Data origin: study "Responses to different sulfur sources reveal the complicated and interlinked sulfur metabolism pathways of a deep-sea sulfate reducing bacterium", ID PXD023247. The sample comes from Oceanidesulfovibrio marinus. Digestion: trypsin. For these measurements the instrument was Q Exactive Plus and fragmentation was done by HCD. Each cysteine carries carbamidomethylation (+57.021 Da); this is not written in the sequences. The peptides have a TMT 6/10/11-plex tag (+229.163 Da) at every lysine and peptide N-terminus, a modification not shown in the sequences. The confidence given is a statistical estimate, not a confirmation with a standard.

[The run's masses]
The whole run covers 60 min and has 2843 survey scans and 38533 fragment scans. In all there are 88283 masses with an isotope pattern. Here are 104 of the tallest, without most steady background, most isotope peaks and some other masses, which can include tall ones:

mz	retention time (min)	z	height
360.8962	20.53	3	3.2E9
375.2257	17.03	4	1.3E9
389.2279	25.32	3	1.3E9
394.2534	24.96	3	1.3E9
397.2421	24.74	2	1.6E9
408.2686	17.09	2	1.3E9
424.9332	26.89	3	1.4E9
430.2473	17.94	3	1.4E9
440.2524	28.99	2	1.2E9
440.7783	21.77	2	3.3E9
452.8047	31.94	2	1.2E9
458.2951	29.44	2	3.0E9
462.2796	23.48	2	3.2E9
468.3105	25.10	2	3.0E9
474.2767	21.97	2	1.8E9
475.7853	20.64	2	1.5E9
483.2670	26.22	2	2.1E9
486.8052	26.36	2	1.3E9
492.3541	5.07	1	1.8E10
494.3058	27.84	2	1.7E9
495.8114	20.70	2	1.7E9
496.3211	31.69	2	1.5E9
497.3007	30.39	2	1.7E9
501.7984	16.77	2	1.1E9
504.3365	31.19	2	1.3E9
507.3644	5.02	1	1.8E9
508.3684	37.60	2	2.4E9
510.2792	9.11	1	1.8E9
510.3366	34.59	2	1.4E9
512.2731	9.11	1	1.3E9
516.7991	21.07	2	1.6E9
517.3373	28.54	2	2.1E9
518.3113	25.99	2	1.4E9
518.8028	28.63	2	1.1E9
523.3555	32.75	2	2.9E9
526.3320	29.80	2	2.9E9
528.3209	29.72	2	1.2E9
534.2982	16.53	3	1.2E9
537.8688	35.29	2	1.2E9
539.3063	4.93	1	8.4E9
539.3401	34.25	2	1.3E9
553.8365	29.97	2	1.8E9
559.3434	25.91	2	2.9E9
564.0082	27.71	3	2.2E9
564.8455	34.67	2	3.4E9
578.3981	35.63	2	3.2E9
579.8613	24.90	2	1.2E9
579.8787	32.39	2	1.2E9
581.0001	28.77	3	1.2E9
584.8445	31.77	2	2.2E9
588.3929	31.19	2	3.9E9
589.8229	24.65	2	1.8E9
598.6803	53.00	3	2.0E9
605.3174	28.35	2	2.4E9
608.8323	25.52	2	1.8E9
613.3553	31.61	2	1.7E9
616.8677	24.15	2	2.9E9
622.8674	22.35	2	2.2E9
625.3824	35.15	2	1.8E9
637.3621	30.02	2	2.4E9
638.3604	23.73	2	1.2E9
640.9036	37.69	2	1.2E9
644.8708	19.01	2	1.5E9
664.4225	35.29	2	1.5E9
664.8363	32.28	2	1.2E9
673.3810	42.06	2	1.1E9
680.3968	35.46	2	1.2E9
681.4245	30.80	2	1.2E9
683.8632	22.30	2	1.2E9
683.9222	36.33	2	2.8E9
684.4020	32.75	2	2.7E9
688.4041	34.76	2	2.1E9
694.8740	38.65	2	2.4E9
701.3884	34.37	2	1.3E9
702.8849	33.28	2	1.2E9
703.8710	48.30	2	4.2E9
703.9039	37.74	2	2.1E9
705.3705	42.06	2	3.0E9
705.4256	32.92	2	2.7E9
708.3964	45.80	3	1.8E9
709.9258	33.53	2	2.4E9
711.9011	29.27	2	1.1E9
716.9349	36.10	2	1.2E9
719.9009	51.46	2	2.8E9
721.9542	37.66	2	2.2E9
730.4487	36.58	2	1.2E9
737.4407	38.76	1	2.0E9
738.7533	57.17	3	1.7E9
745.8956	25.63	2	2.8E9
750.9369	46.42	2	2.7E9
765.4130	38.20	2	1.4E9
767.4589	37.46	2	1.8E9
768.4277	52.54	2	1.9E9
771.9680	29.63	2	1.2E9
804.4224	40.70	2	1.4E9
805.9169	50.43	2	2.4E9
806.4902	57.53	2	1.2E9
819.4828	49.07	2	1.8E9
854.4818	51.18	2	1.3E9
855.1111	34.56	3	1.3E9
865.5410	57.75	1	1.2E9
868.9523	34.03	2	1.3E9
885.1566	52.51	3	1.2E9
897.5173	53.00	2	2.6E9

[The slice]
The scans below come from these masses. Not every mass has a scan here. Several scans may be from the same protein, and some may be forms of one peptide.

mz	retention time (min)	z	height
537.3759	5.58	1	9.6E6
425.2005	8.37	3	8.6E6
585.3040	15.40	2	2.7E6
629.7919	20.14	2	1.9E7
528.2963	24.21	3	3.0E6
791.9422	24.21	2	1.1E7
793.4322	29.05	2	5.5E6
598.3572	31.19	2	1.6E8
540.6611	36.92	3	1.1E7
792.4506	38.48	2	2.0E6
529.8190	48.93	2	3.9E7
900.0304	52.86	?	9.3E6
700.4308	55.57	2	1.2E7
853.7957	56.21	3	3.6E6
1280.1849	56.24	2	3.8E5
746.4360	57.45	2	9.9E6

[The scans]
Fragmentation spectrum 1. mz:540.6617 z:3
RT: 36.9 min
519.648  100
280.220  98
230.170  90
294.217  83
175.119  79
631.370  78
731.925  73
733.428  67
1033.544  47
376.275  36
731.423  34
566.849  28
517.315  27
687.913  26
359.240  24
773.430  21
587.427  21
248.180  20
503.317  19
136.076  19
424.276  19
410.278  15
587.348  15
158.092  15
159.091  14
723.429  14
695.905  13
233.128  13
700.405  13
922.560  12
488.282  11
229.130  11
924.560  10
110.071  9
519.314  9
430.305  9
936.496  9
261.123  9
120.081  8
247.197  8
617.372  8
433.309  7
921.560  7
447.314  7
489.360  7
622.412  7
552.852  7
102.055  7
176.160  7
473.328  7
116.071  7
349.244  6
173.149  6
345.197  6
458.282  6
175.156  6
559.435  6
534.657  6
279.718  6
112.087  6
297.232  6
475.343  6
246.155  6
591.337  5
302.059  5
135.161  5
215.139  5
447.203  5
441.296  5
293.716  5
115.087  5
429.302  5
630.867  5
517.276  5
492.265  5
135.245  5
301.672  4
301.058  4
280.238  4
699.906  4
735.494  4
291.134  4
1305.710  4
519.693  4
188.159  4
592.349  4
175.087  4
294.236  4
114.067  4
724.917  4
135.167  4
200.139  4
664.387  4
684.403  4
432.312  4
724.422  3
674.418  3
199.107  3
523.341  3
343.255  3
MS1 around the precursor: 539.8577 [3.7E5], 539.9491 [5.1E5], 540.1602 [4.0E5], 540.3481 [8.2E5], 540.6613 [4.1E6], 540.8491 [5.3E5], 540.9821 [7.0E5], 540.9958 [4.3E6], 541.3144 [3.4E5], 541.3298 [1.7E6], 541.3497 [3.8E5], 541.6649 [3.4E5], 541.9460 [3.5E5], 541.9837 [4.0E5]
Peak identities: y1 +R (175.119), y2 +A (246.155), y3 +L (359.240), y4 +E (488.282), y5 +V (587.348), y6 +W (773.430), y7 +Y (936.496), y8 +P (1033.544), y8²⁺ (517.276), b1 +K (587.427), b1²⁺ (294.217), b3²⁺ +PY (424.276), b4²⁺ +W (517.315), b5²⁺ +V (566.849), b6²⁺ +E (631.370), b7²⁺ +L (687.913), b8²⁺ +A (723.429), y1-NH3 (158.092), y2-NH3 (229.130), a1 (559.435), prec-H2O³⁺ (534.657), int(PYW) (447.203), Imm-E (102.055), Imm-R-NH3 (112.087), Imm-Y (136.076), Imm-W (159.091), cleaved tag (230.170)
Top hit: KPYWVELAR
Certainty: 99%

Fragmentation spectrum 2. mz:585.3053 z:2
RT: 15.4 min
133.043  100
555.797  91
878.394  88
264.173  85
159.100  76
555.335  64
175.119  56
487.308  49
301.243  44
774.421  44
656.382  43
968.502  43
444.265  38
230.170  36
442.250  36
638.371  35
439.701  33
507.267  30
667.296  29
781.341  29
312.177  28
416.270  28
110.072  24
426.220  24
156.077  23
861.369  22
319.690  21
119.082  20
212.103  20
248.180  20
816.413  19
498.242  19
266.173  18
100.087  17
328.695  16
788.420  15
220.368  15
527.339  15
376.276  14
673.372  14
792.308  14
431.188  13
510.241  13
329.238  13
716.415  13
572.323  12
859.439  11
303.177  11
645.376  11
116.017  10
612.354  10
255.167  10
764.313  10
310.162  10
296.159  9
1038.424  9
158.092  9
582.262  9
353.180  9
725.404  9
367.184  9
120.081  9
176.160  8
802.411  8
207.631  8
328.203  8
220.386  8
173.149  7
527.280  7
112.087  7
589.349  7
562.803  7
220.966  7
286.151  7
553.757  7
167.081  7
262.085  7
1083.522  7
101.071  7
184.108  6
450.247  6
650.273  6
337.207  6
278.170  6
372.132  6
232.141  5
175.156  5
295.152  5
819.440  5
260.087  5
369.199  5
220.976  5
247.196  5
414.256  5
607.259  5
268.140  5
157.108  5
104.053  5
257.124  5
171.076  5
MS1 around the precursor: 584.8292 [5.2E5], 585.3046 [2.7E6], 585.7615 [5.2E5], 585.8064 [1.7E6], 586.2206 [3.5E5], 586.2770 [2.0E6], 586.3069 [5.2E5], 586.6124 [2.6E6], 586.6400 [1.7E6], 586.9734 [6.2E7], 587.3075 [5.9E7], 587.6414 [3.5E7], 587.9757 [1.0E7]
Peak identities: no ion series assigned
Top hit: unknown

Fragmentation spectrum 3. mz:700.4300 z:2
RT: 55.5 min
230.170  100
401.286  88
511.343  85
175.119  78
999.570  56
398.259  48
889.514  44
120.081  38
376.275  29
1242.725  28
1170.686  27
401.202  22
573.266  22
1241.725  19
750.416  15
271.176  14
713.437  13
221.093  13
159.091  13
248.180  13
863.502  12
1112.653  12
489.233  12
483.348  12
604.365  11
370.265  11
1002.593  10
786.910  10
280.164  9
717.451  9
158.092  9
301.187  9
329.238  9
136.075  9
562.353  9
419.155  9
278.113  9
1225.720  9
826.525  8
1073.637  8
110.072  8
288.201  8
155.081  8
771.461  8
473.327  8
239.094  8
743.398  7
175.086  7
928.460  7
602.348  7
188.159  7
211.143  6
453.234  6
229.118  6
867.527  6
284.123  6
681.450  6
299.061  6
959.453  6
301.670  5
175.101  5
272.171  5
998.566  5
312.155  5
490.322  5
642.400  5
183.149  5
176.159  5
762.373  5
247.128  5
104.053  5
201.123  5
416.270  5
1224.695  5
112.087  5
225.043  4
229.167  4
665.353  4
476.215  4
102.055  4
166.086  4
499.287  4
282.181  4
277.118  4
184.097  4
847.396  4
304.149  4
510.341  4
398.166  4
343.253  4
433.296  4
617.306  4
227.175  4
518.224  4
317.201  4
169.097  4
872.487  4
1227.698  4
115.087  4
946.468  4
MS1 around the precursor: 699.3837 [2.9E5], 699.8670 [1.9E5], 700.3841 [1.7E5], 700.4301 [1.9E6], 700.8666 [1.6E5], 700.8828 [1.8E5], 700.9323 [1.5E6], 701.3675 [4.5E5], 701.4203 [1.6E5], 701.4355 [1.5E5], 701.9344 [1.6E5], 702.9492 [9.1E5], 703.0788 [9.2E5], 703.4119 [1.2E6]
Peak identities: y1 +R (175.119), y2 +L (288.201), y3 +I (401.286), y7 (889.514), y8 +L (1002.593), y9 +A (1073.637), b2 +PA (398.259), b3 +L (511.343), b5 +PY (771.461), b7 +LD (999.570), b8 +I (1112.653), y1-NH3 (158.092), y2-NH3 (271.176), y4-NH3 (499.287), y7-NH3 (872.487), a2 (370.265), a3 (483.348), int(LP-CO) (183.149), int(LD-CO) (201.123), int(LP) (211.143), int(IL) (227.175), int(LD) (229.118), int(ALP) (282.181), int(PYLD) (489.233), Imm-R-NH3 (112.087), Imm-Y (136.075), cleaved tag (230.170)
Top hit: PALPYLDILR
Certainty: 99%

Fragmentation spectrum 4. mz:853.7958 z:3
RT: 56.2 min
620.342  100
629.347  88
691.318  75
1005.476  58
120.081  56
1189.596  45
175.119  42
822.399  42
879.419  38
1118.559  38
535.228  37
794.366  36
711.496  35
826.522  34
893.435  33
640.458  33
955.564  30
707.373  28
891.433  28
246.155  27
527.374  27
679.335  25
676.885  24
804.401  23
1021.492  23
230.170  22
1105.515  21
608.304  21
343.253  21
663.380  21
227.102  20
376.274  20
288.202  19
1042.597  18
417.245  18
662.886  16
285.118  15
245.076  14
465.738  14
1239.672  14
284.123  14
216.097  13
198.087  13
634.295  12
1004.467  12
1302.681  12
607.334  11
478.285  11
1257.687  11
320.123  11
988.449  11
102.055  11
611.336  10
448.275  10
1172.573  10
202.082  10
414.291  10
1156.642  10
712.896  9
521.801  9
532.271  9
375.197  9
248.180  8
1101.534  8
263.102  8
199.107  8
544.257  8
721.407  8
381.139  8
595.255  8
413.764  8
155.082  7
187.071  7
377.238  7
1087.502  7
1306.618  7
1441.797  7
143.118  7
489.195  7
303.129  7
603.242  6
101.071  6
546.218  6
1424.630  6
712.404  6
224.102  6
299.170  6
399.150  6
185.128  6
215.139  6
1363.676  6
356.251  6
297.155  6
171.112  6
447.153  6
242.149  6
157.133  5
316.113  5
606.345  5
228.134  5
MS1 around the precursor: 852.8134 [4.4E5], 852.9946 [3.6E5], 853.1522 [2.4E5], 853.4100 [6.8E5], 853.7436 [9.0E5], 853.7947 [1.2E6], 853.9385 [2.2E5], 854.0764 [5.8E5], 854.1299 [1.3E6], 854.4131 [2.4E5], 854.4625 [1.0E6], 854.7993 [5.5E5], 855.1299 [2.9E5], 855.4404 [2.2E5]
Peak identities: y1 +R (175.119), y2 +A (246.155), y3 +E (375.197), y4 +C (535.228), y5 +V (634.295), y6 +G (691.318), y7 +L (804.401), y8 +S (891.433), y9 +N (1005.476), y10 +L (1118.559), y11 +A (1189.596), y12 +L (1302.681), b1 +L (343.253), b2 +A (414.291), b3 +L (527.374), b4 +L (640.458), b5 +A (711.496), b6 +D (826.522), b7 +E (955.564), b8 +S (1042.597), b9 +N (1156.642), b10 +T (1257.687), b12 +LA (1441.797), y9-NH3 (988.449), y10-NH3 (1101.534), y11-NH3 (1172.573), b10-H2O (1239.672), int(SNT-H2O) (285.118), int(ALN) (299.170), int(SNT) (303.129), int(ADE) (316.113), Imm-E (102.055), cleaved tag (230.170)
Top hit: LALLADESNTLALNSLGVCEAR
Certainty: 99%
Probably co-isolated: FACVDGPEFDGLQVDFDELR, 3+, precursor 853.41. Ions: y2 (288.202), y3 (417.245), b2 (448.275), y4 (532.271), b3 (608.304), y5 (679.335), b4 (707.373), y6 (794.366), b5 (822.399), b6 (879.419), y7 (893.435), y8 (1021.492), b8 (1105.515), y11 (1306.618), b11 (1424.630)

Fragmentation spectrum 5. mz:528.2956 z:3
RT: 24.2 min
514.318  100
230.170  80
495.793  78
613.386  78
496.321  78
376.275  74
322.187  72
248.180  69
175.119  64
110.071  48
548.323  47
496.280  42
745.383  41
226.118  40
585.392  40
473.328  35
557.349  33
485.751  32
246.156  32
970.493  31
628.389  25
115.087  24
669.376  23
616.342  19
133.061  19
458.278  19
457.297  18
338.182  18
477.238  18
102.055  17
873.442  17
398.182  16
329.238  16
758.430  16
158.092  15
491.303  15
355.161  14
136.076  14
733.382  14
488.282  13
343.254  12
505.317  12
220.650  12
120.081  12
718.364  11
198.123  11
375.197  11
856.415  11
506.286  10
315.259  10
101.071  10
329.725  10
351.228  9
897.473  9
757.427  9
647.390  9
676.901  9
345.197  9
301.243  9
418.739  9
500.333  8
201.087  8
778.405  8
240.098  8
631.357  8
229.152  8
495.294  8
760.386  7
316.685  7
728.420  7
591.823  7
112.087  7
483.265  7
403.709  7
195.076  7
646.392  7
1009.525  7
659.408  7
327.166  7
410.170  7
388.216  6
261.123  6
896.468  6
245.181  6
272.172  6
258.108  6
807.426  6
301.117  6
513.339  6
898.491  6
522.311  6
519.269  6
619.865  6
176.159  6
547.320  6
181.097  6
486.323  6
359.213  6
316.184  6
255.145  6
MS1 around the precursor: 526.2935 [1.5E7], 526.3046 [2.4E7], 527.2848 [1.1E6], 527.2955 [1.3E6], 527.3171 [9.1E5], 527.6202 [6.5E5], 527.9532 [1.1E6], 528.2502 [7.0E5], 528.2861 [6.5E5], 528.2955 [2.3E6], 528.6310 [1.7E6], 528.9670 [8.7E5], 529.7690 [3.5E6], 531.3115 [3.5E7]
Peak identities: y1 +R (175.119), y2 +A (246.156), y3 +E (375.197), y4 +L (488.282), y5 +Q (616.342), y6 +E (745.383), y7 +Q (873.442), y8 +P (970.493), y8²⁺ (485.751), b1 +V (329.238), b2 +Q (457.297), b3 +G (514.318), b4 +V (613.386), y1-NH3 (158.092), y7-NH3 (856.415), y8-NH3²⁺ (477.238), a1 (301.243), a3 (486.323), a4 (585.392), int(PQE) (355.161), Imm-Q (101.071), Imm-E (102.055), Imm-R-NH3 (112.087), cleaved tag (230.170)
Top hit: VQGVPQEQLEAR
Certainty: 99%

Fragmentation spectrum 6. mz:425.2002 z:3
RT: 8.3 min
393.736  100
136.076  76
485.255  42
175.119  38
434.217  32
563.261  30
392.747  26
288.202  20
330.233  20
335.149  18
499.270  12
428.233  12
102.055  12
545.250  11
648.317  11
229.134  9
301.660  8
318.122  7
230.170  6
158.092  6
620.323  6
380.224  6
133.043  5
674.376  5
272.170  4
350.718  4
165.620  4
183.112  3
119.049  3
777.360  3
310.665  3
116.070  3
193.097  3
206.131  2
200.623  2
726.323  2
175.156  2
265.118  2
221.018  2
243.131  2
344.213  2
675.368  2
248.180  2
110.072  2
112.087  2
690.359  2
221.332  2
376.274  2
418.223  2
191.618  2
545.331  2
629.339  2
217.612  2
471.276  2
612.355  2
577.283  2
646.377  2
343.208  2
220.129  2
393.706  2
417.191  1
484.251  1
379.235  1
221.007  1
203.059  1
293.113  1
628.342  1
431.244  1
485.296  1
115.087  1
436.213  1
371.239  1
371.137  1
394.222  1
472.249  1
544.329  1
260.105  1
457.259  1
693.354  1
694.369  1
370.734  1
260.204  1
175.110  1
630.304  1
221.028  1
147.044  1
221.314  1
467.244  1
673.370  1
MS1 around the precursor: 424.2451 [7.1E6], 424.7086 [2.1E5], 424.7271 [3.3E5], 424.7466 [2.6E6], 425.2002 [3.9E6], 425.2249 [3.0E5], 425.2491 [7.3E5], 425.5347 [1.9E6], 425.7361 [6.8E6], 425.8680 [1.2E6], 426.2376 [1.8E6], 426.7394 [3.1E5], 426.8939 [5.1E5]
Peak identities: y1 +R (175.119), y2 +C (335.149), y3 +V (434.217), y3²⁺ (217.612), y4 +E (563.261), y5 +Y (726.323), y1-NH3 (158.092), y2-NH3 (318.122), y3-NH3 (417.191), y4-H2O (545.250), Imm-E (102.055), Imm-R-NH3 (112.087), Imm-C(cam) (133.043), Imm-Y (136.076), cleaved tag (230.170)
Top hit: M(ox)NGYEVCR
Certainty: 65%

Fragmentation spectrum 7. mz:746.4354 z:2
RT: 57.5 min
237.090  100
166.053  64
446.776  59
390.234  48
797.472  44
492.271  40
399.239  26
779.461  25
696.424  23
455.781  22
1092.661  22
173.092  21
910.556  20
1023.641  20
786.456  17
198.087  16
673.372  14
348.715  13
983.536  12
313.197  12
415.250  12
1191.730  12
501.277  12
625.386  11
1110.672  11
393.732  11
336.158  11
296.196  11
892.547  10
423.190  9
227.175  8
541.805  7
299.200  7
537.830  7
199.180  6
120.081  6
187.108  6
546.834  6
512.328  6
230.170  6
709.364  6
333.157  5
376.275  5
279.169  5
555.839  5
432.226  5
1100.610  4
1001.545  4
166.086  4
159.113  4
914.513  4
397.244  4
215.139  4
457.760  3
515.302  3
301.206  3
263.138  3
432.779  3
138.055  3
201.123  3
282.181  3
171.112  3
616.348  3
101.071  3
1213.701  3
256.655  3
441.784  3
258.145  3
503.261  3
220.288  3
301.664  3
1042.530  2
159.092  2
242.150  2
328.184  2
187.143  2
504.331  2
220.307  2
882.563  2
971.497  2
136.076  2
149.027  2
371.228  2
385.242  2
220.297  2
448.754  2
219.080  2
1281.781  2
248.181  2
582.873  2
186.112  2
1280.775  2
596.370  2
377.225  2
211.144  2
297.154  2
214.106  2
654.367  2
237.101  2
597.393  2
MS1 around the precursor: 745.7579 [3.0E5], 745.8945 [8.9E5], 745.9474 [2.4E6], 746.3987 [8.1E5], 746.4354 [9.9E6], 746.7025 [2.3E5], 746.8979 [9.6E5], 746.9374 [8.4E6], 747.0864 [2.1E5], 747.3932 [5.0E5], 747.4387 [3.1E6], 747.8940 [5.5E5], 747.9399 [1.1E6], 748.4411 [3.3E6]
Peak identities: y1 +F (166.086), y2 +L (279.169), b1 +A (301.206), b3 +VD (515.302), b4 +T (616.348), b5 +G (673.372), b6 +L (786.456), b7 +Q (914.513), b8 +S (1001.545), b9 +V (1100.610), b10 +L (1213.701), b8-H2O (983.536), Imm-Q (101.071), Imm-F (120.081), cleaved tag (230.170)
Top hit: AVDTGLQSVLLF
Certainty: 90%

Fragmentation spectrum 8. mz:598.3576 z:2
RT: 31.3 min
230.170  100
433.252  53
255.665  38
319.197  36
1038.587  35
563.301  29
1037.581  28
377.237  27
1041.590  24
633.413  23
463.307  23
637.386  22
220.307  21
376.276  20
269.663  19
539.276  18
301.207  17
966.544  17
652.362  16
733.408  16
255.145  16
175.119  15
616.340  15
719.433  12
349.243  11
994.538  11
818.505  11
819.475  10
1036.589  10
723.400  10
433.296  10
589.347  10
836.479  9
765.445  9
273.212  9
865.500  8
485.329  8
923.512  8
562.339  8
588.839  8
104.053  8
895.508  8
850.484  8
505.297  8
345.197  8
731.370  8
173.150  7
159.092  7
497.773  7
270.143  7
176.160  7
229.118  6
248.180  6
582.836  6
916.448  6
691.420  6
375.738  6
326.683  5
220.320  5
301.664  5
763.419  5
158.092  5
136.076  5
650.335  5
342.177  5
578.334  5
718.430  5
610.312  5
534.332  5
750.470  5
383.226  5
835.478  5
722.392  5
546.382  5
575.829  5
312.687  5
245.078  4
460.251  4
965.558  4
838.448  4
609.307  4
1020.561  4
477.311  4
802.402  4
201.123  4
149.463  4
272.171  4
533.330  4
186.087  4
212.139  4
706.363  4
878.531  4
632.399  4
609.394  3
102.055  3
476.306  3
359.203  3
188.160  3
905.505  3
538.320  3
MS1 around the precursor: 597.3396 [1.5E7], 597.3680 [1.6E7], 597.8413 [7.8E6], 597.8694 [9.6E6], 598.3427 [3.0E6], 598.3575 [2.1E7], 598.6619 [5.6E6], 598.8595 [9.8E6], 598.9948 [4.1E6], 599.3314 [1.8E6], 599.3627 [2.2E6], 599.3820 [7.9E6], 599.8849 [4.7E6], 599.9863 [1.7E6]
Peak identities: y1 +K (376.276), y2 +G (433.296), y3 +L (546.382), y4 +S (633.413), y6 +FD (895.508), b1 +A (301.207), b3 +FD (563.301), b4 +S (650.335), b5 +L (763.419), a1 (273.212), prec-H2O²⁺ (589.347), cleaved tag (230.170)
Top hit: AFDSLGK
Certainty: 90%
Probably co-isolated: HGDILLNADGVEVGR, 3+, precursor 598.66. Ions: y1 (175.119), y4 (460.251), b3 (539.276), y6 (616.340), b4 (652.362), y7 (731.370), b5 (765.445), y8 (802.402), b6 (878.531), y9 (916.448)

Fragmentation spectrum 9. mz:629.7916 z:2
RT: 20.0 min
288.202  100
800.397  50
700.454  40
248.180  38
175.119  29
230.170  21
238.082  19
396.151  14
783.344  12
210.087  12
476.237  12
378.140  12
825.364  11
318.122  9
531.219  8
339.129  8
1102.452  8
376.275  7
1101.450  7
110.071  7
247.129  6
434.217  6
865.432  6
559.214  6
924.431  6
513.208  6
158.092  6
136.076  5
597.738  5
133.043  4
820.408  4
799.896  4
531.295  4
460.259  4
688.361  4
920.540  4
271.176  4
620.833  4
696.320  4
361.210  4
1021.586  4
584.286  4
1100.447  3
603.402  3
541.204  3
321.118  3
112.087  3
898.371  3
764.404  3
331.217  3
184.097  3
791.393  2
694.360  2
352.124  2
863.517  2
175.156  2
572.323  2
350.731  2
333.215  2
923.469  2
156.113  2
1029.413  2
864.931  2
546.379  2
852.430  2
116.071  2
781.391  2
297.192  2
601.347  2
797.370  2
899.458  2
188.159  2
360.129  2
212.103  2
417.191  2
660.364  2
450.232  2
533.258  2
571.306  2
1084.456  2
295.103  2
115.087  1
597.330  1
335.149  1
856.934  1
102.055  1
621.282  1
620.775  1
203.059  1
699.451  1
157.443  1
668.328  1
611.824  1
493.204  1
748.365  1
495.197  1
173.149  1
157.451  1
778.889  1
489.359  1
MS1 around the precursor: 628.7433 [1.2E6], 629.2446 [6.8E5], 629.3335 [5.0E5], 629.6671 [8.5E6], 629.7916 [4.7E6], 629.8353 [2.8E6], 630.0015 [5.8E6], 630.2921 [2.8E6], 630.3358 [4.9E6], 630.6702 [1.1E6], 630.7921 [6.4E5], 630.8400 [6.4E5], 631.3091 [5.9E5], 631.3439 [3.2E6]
Peak identities: y1 +R (175.119), y2 +C (335.149), y3 +V (434.217), y6 +GYE (783.344), y7 +N(deam) (898.371), b1 +M (361.210), b2 +N(deam) (476.237), b3 +G (533.258), b4 +Y (696.320), b5 +E (825.364), b6 +V (924.431), b7 +C (1084.456), y1-NH3 (158.092), y2-NH3 (318.122), y3-NH3 (417.191), a1 (333.215), a4 (668.328), a5 (797.370), prec-NH3²⁺ (621.282), Imm-E (102.055), Imm-R-NH3 (112.087), Imm-C(cam) (133.043), Imm-Y (136.076), cleaved tag (230.170)
Top hit: MN(deam)GYEVCR
Certainty: 99%

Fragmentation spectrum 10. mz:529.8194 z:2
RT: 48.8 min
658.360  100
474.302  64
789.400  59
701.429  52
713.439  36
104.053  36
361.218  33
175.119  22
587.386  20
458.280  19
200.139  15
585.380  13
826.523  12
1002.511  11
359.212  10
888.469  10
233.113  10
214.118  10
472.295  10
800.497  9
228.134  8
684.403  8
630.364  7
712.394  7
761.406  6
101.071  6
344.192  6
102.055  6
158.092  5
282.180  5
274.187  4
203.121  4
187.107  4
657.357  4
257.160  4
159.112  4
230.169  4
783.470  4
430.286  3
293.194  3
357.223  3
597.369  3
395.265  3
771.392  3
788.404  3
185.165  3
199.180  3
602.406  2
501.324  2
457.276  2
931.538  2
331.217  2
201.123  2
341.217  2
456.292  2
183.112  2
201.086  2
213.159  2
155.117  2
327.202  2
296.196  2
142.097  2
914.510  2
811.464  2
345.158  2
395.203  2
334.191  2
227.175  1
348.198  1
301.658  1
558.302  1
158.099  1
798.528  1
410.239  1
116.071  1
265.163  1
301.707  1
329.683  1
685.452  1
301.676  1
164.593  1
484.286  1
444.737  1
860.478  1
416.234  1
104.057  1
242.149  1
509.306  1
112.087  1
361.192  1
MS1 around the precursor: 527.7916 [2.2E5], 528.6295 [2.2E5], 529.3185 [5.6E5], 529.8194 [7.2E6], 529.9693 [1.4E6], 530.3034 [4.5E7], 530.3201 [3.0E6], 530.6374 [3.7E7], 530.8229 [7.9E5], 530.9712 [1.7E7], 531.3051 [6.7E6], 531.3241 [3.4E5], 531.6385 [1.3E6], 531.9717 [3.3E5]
Peak identities: no ion series assigned
Top hit: unassigned

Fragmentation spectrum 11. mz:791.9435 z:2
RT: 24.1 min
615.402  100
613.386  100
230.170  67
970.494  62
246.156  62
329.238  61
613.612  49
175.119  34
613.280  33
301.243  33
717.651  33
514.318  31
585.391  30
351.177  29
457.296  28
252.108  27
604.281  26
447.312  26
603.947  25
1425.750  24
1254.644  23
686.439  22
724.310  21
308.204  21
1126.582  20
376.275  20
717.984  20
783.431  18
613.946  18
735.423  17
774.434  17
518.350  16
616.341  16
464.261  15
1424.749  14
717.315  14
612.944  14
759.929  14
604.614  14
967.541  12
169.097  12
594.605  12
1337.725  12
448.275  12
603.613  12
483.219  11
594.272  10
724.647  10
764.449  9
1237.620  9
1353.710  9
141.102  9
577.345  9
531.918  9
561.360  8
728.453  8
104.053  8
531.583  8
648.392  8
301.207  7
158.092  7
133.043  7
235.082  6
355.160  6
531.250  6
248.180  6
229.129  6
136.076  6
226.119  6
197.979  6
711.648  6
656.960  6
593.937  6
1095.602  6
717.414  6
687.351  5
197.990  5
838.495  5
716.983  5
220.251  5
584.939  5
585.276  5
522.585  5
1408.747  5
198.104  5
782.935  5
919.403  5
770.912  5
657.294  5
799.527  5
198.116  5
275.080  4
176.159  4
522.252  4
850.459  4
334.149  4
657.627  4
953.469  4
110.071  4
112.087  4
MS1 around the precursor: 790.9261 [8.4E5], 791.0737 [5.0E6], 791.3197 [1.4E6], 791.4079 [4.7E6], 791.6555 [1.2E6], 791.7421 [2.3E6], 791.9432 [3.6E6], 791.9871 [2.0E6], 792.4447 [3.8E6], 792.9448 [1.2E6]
Same neutral mass as scan 5, in a different charge state and at about the same time. Shared peaks include scan 5's b1, b2, b3, b4, y1, y2, y5 and y8.
Peak identities: y1 +R (175.119), y2 +A (246.156), y5 +QLE (616.341), y8 +PQE (970.494), y10 +GV (1126.582), y11 +Q (1254.644), b1 +V (329.238), b2 +Q (457.296), b3 +G (514.318), b4 +V (613.386), b6 +PQ (838.495), b7 +E (967.541), b8 +Q (1095.602), b10 +LE (1337.725), y1-NH3 (158.092), y2-NH3 (229.129), y8-NH3 (953.469), y11-NH3 (1237.620), a1 (301.243), a4 (585.391), prec-H2O²⁺ (782.935), prec-NH3²⁺ (783.431), int(PQE) (355.160), int(PQEQ) (483.219), Imm-R-NH3 (112.087), cleaved tag (230.170)
Top hit: VQGVPQEQLEAR
Certainty: 99%

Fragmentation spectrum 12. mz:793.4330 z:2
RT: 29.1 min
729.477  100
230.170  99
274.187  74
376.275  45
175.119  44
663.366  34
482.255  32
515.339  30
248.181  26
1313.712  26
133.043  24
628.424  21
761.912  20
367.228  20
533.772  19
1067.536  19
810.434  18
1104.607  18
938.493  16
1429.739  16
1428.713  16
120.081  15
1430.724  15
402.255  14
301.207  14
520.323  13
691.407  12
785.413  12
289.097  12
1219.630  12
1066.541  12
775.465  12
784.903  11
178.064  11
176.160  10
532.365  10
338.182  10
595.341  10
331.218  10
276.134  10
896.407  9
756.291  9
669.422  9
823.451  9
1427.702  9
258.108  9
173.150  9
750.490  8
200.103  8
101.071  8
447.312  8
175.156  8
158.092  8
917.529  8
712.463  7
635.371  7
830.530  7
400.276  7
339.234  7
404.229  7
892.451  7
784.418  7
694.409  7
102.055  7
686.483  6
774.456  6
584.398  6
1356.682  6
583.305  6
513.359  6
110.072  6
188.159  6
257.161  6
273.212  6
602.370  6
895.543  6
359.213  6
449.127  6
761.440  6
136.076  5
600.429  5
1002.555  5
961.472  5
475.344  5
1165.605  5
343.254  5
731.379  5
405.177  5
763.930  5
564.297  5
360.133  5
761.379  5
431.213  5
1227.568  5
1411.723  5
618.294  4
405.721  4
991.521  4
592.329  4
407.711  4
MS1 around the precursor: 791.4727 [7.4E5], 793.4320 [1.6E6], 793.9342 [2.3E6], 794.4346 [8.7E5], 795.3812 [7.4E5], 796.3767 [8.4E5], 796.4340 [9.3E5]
Peak identities: y1 +R (175.119), y2 +V (274.187), y4 +VF (520.323), y7 +ENE (892.451), y8 +V (991.521), y9 +L (1104.607), y10 +D (1219.630), b1 +H (367.228), b2 +D (482.255), b3 +L (595.341), b4 +V (694.409), b5 +E (823.451), b7 +NE (1066.541), b7²⁺ (533.772), b8 +V (1165.605), b8²⁺ (583.305), y1-NH3 (158.092), y2-NH3 (257.161), y3-NH3 (404.229), a1 (339.234), prec-H2O²⁺ (784.418), Imm-E (102.055), Imm-H (110.072), Imm-F (120.081), cleaved tag (230.170)
Top hit: HDLVENEVFVR
Certainty: 99%

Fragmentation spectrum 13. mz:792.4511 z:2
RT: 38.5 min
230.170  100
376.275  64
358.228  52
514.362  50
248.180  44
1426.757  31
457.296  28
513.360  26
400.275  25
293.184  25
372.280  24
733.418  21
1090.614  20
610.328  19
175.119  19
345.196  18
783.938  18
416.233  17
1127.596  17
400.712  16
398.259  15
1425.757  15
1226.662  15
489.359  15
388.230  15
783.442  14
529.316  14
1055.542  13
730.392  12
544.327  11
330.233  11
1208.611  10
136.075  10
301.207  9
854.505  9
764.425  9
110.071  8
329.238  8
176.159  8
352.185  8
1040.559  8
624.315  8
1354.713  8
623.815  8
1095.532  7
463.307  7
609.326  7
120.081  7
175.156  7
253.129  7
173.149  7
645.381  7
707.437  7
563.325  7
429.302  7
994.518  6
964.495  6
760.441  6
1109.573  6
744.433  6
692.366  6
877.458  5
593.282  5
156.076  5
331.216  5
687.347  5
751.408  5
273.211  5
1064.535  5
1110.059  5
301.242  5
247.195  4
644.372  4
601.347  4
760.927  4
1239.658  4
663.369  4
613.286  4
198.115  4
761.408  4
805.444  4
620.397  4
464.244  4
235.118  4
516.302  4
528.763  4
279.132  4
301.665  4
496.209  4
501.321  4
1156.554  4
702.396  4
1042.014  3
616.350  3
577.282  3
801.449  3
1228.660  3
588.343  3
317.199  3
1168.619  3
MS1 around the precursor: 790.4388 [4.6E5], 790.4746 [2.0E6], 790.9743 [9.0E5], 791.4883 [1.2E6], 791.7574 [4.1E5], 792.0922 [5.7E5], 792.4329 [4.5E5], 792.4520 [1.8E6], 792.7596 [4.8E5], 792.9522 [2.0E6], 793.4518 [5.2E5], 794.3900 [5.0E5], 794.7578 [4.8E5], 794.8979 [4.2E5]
Peak identities: y1 +K (376.275), y2 +I (489.359), y3 +M (620.397), y4 +S (707.437), y5 +F (854.505), y7 +GE (1040.559), y8 +S (1127.596), y9 +V (1226.662), b1 +Q (358.228), b2 +V (457.296), b3 +S (544.327), b4 +G (601.347), b5 +E (730.392), b6 +F (877.458), b7 +S (964.495), b8 +M (1095.532), b9 +I (1208.611), y8-H2O (1109.573), a1 (330.233), a2 (429.302), a5 (702.396), prec-H2O²⁺ (783.442), prec-NH3²⁺ (783.938), Imm-F (120.081), cleaved tag (230.170)
Top hit: QVSGEFSMIK
Certainty: 99%

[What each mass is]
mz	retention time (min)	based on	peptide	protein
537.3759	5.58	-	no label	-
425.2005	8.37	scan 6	M(ox)NGYEVCR (uncertain)	Response regulator (A0A6P1ZGV3), if the peptide is right
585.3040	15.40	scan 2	no label	-
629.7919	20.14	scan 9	MN(deam)GYEVCR	Response regulator (A0A6P1ZGV3)
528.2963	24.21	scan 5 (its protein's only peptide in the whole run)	VQGVPQEQLEAR	ABC transporter ATP-binding protein (A0ABX6NCV2) (rests on one peptide)
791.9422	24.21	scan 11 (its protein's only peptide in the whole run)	VQGVPQEQLEAR	ABC transporter ATP-binding protein (A0ABX6NCV2) (rests on one peptide)
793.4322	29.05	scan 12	HDLVENEVFVR	Tetratricopeptide repeat protein (A0ABX6NLK3)
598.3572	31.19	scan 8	AFDSLGK	Tetratricopeptide repeat protein (A0ABX6NLK3)
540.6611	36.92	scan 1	KPYWVELAR	Tetratricopeptide repeat protein (A0ABX6NLK3)
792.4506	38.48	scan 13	QVSGEFSMIK	hemB
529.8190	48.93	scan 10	no label	-
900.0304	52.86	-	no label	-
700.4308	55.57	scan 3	PALPYLDILR	hemB
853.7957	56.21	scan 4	LALLADESNTLALNSLGVCEAR	Tetratricopeptide repeat protein (A0ABX6NLK3)
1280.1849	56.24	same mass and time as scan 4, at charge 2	LALLADESNTLALNSLGVCEAR	Tetratricopeptide repeat protein (A0ABX6NLK3)
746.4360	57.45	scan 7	AVDTGLQSVLLF	hemB

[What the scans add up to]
- Scans 1, 4, 8 and 12: 4 peptides of Tetratricopeptide repeat protein (E8L03_17325, A0ABX6NLK3). These scans cover residues 18-28, 583-604 and 763-778 of its 792 residues.
- Scans 3, 7 and 13: 3 peptides of Delta-aminolevulinic acid dehydratase (hemB, A0A6P1ZKU2). These scans cover residues 70-81, 251-260 and 274-283 of its 329 residues.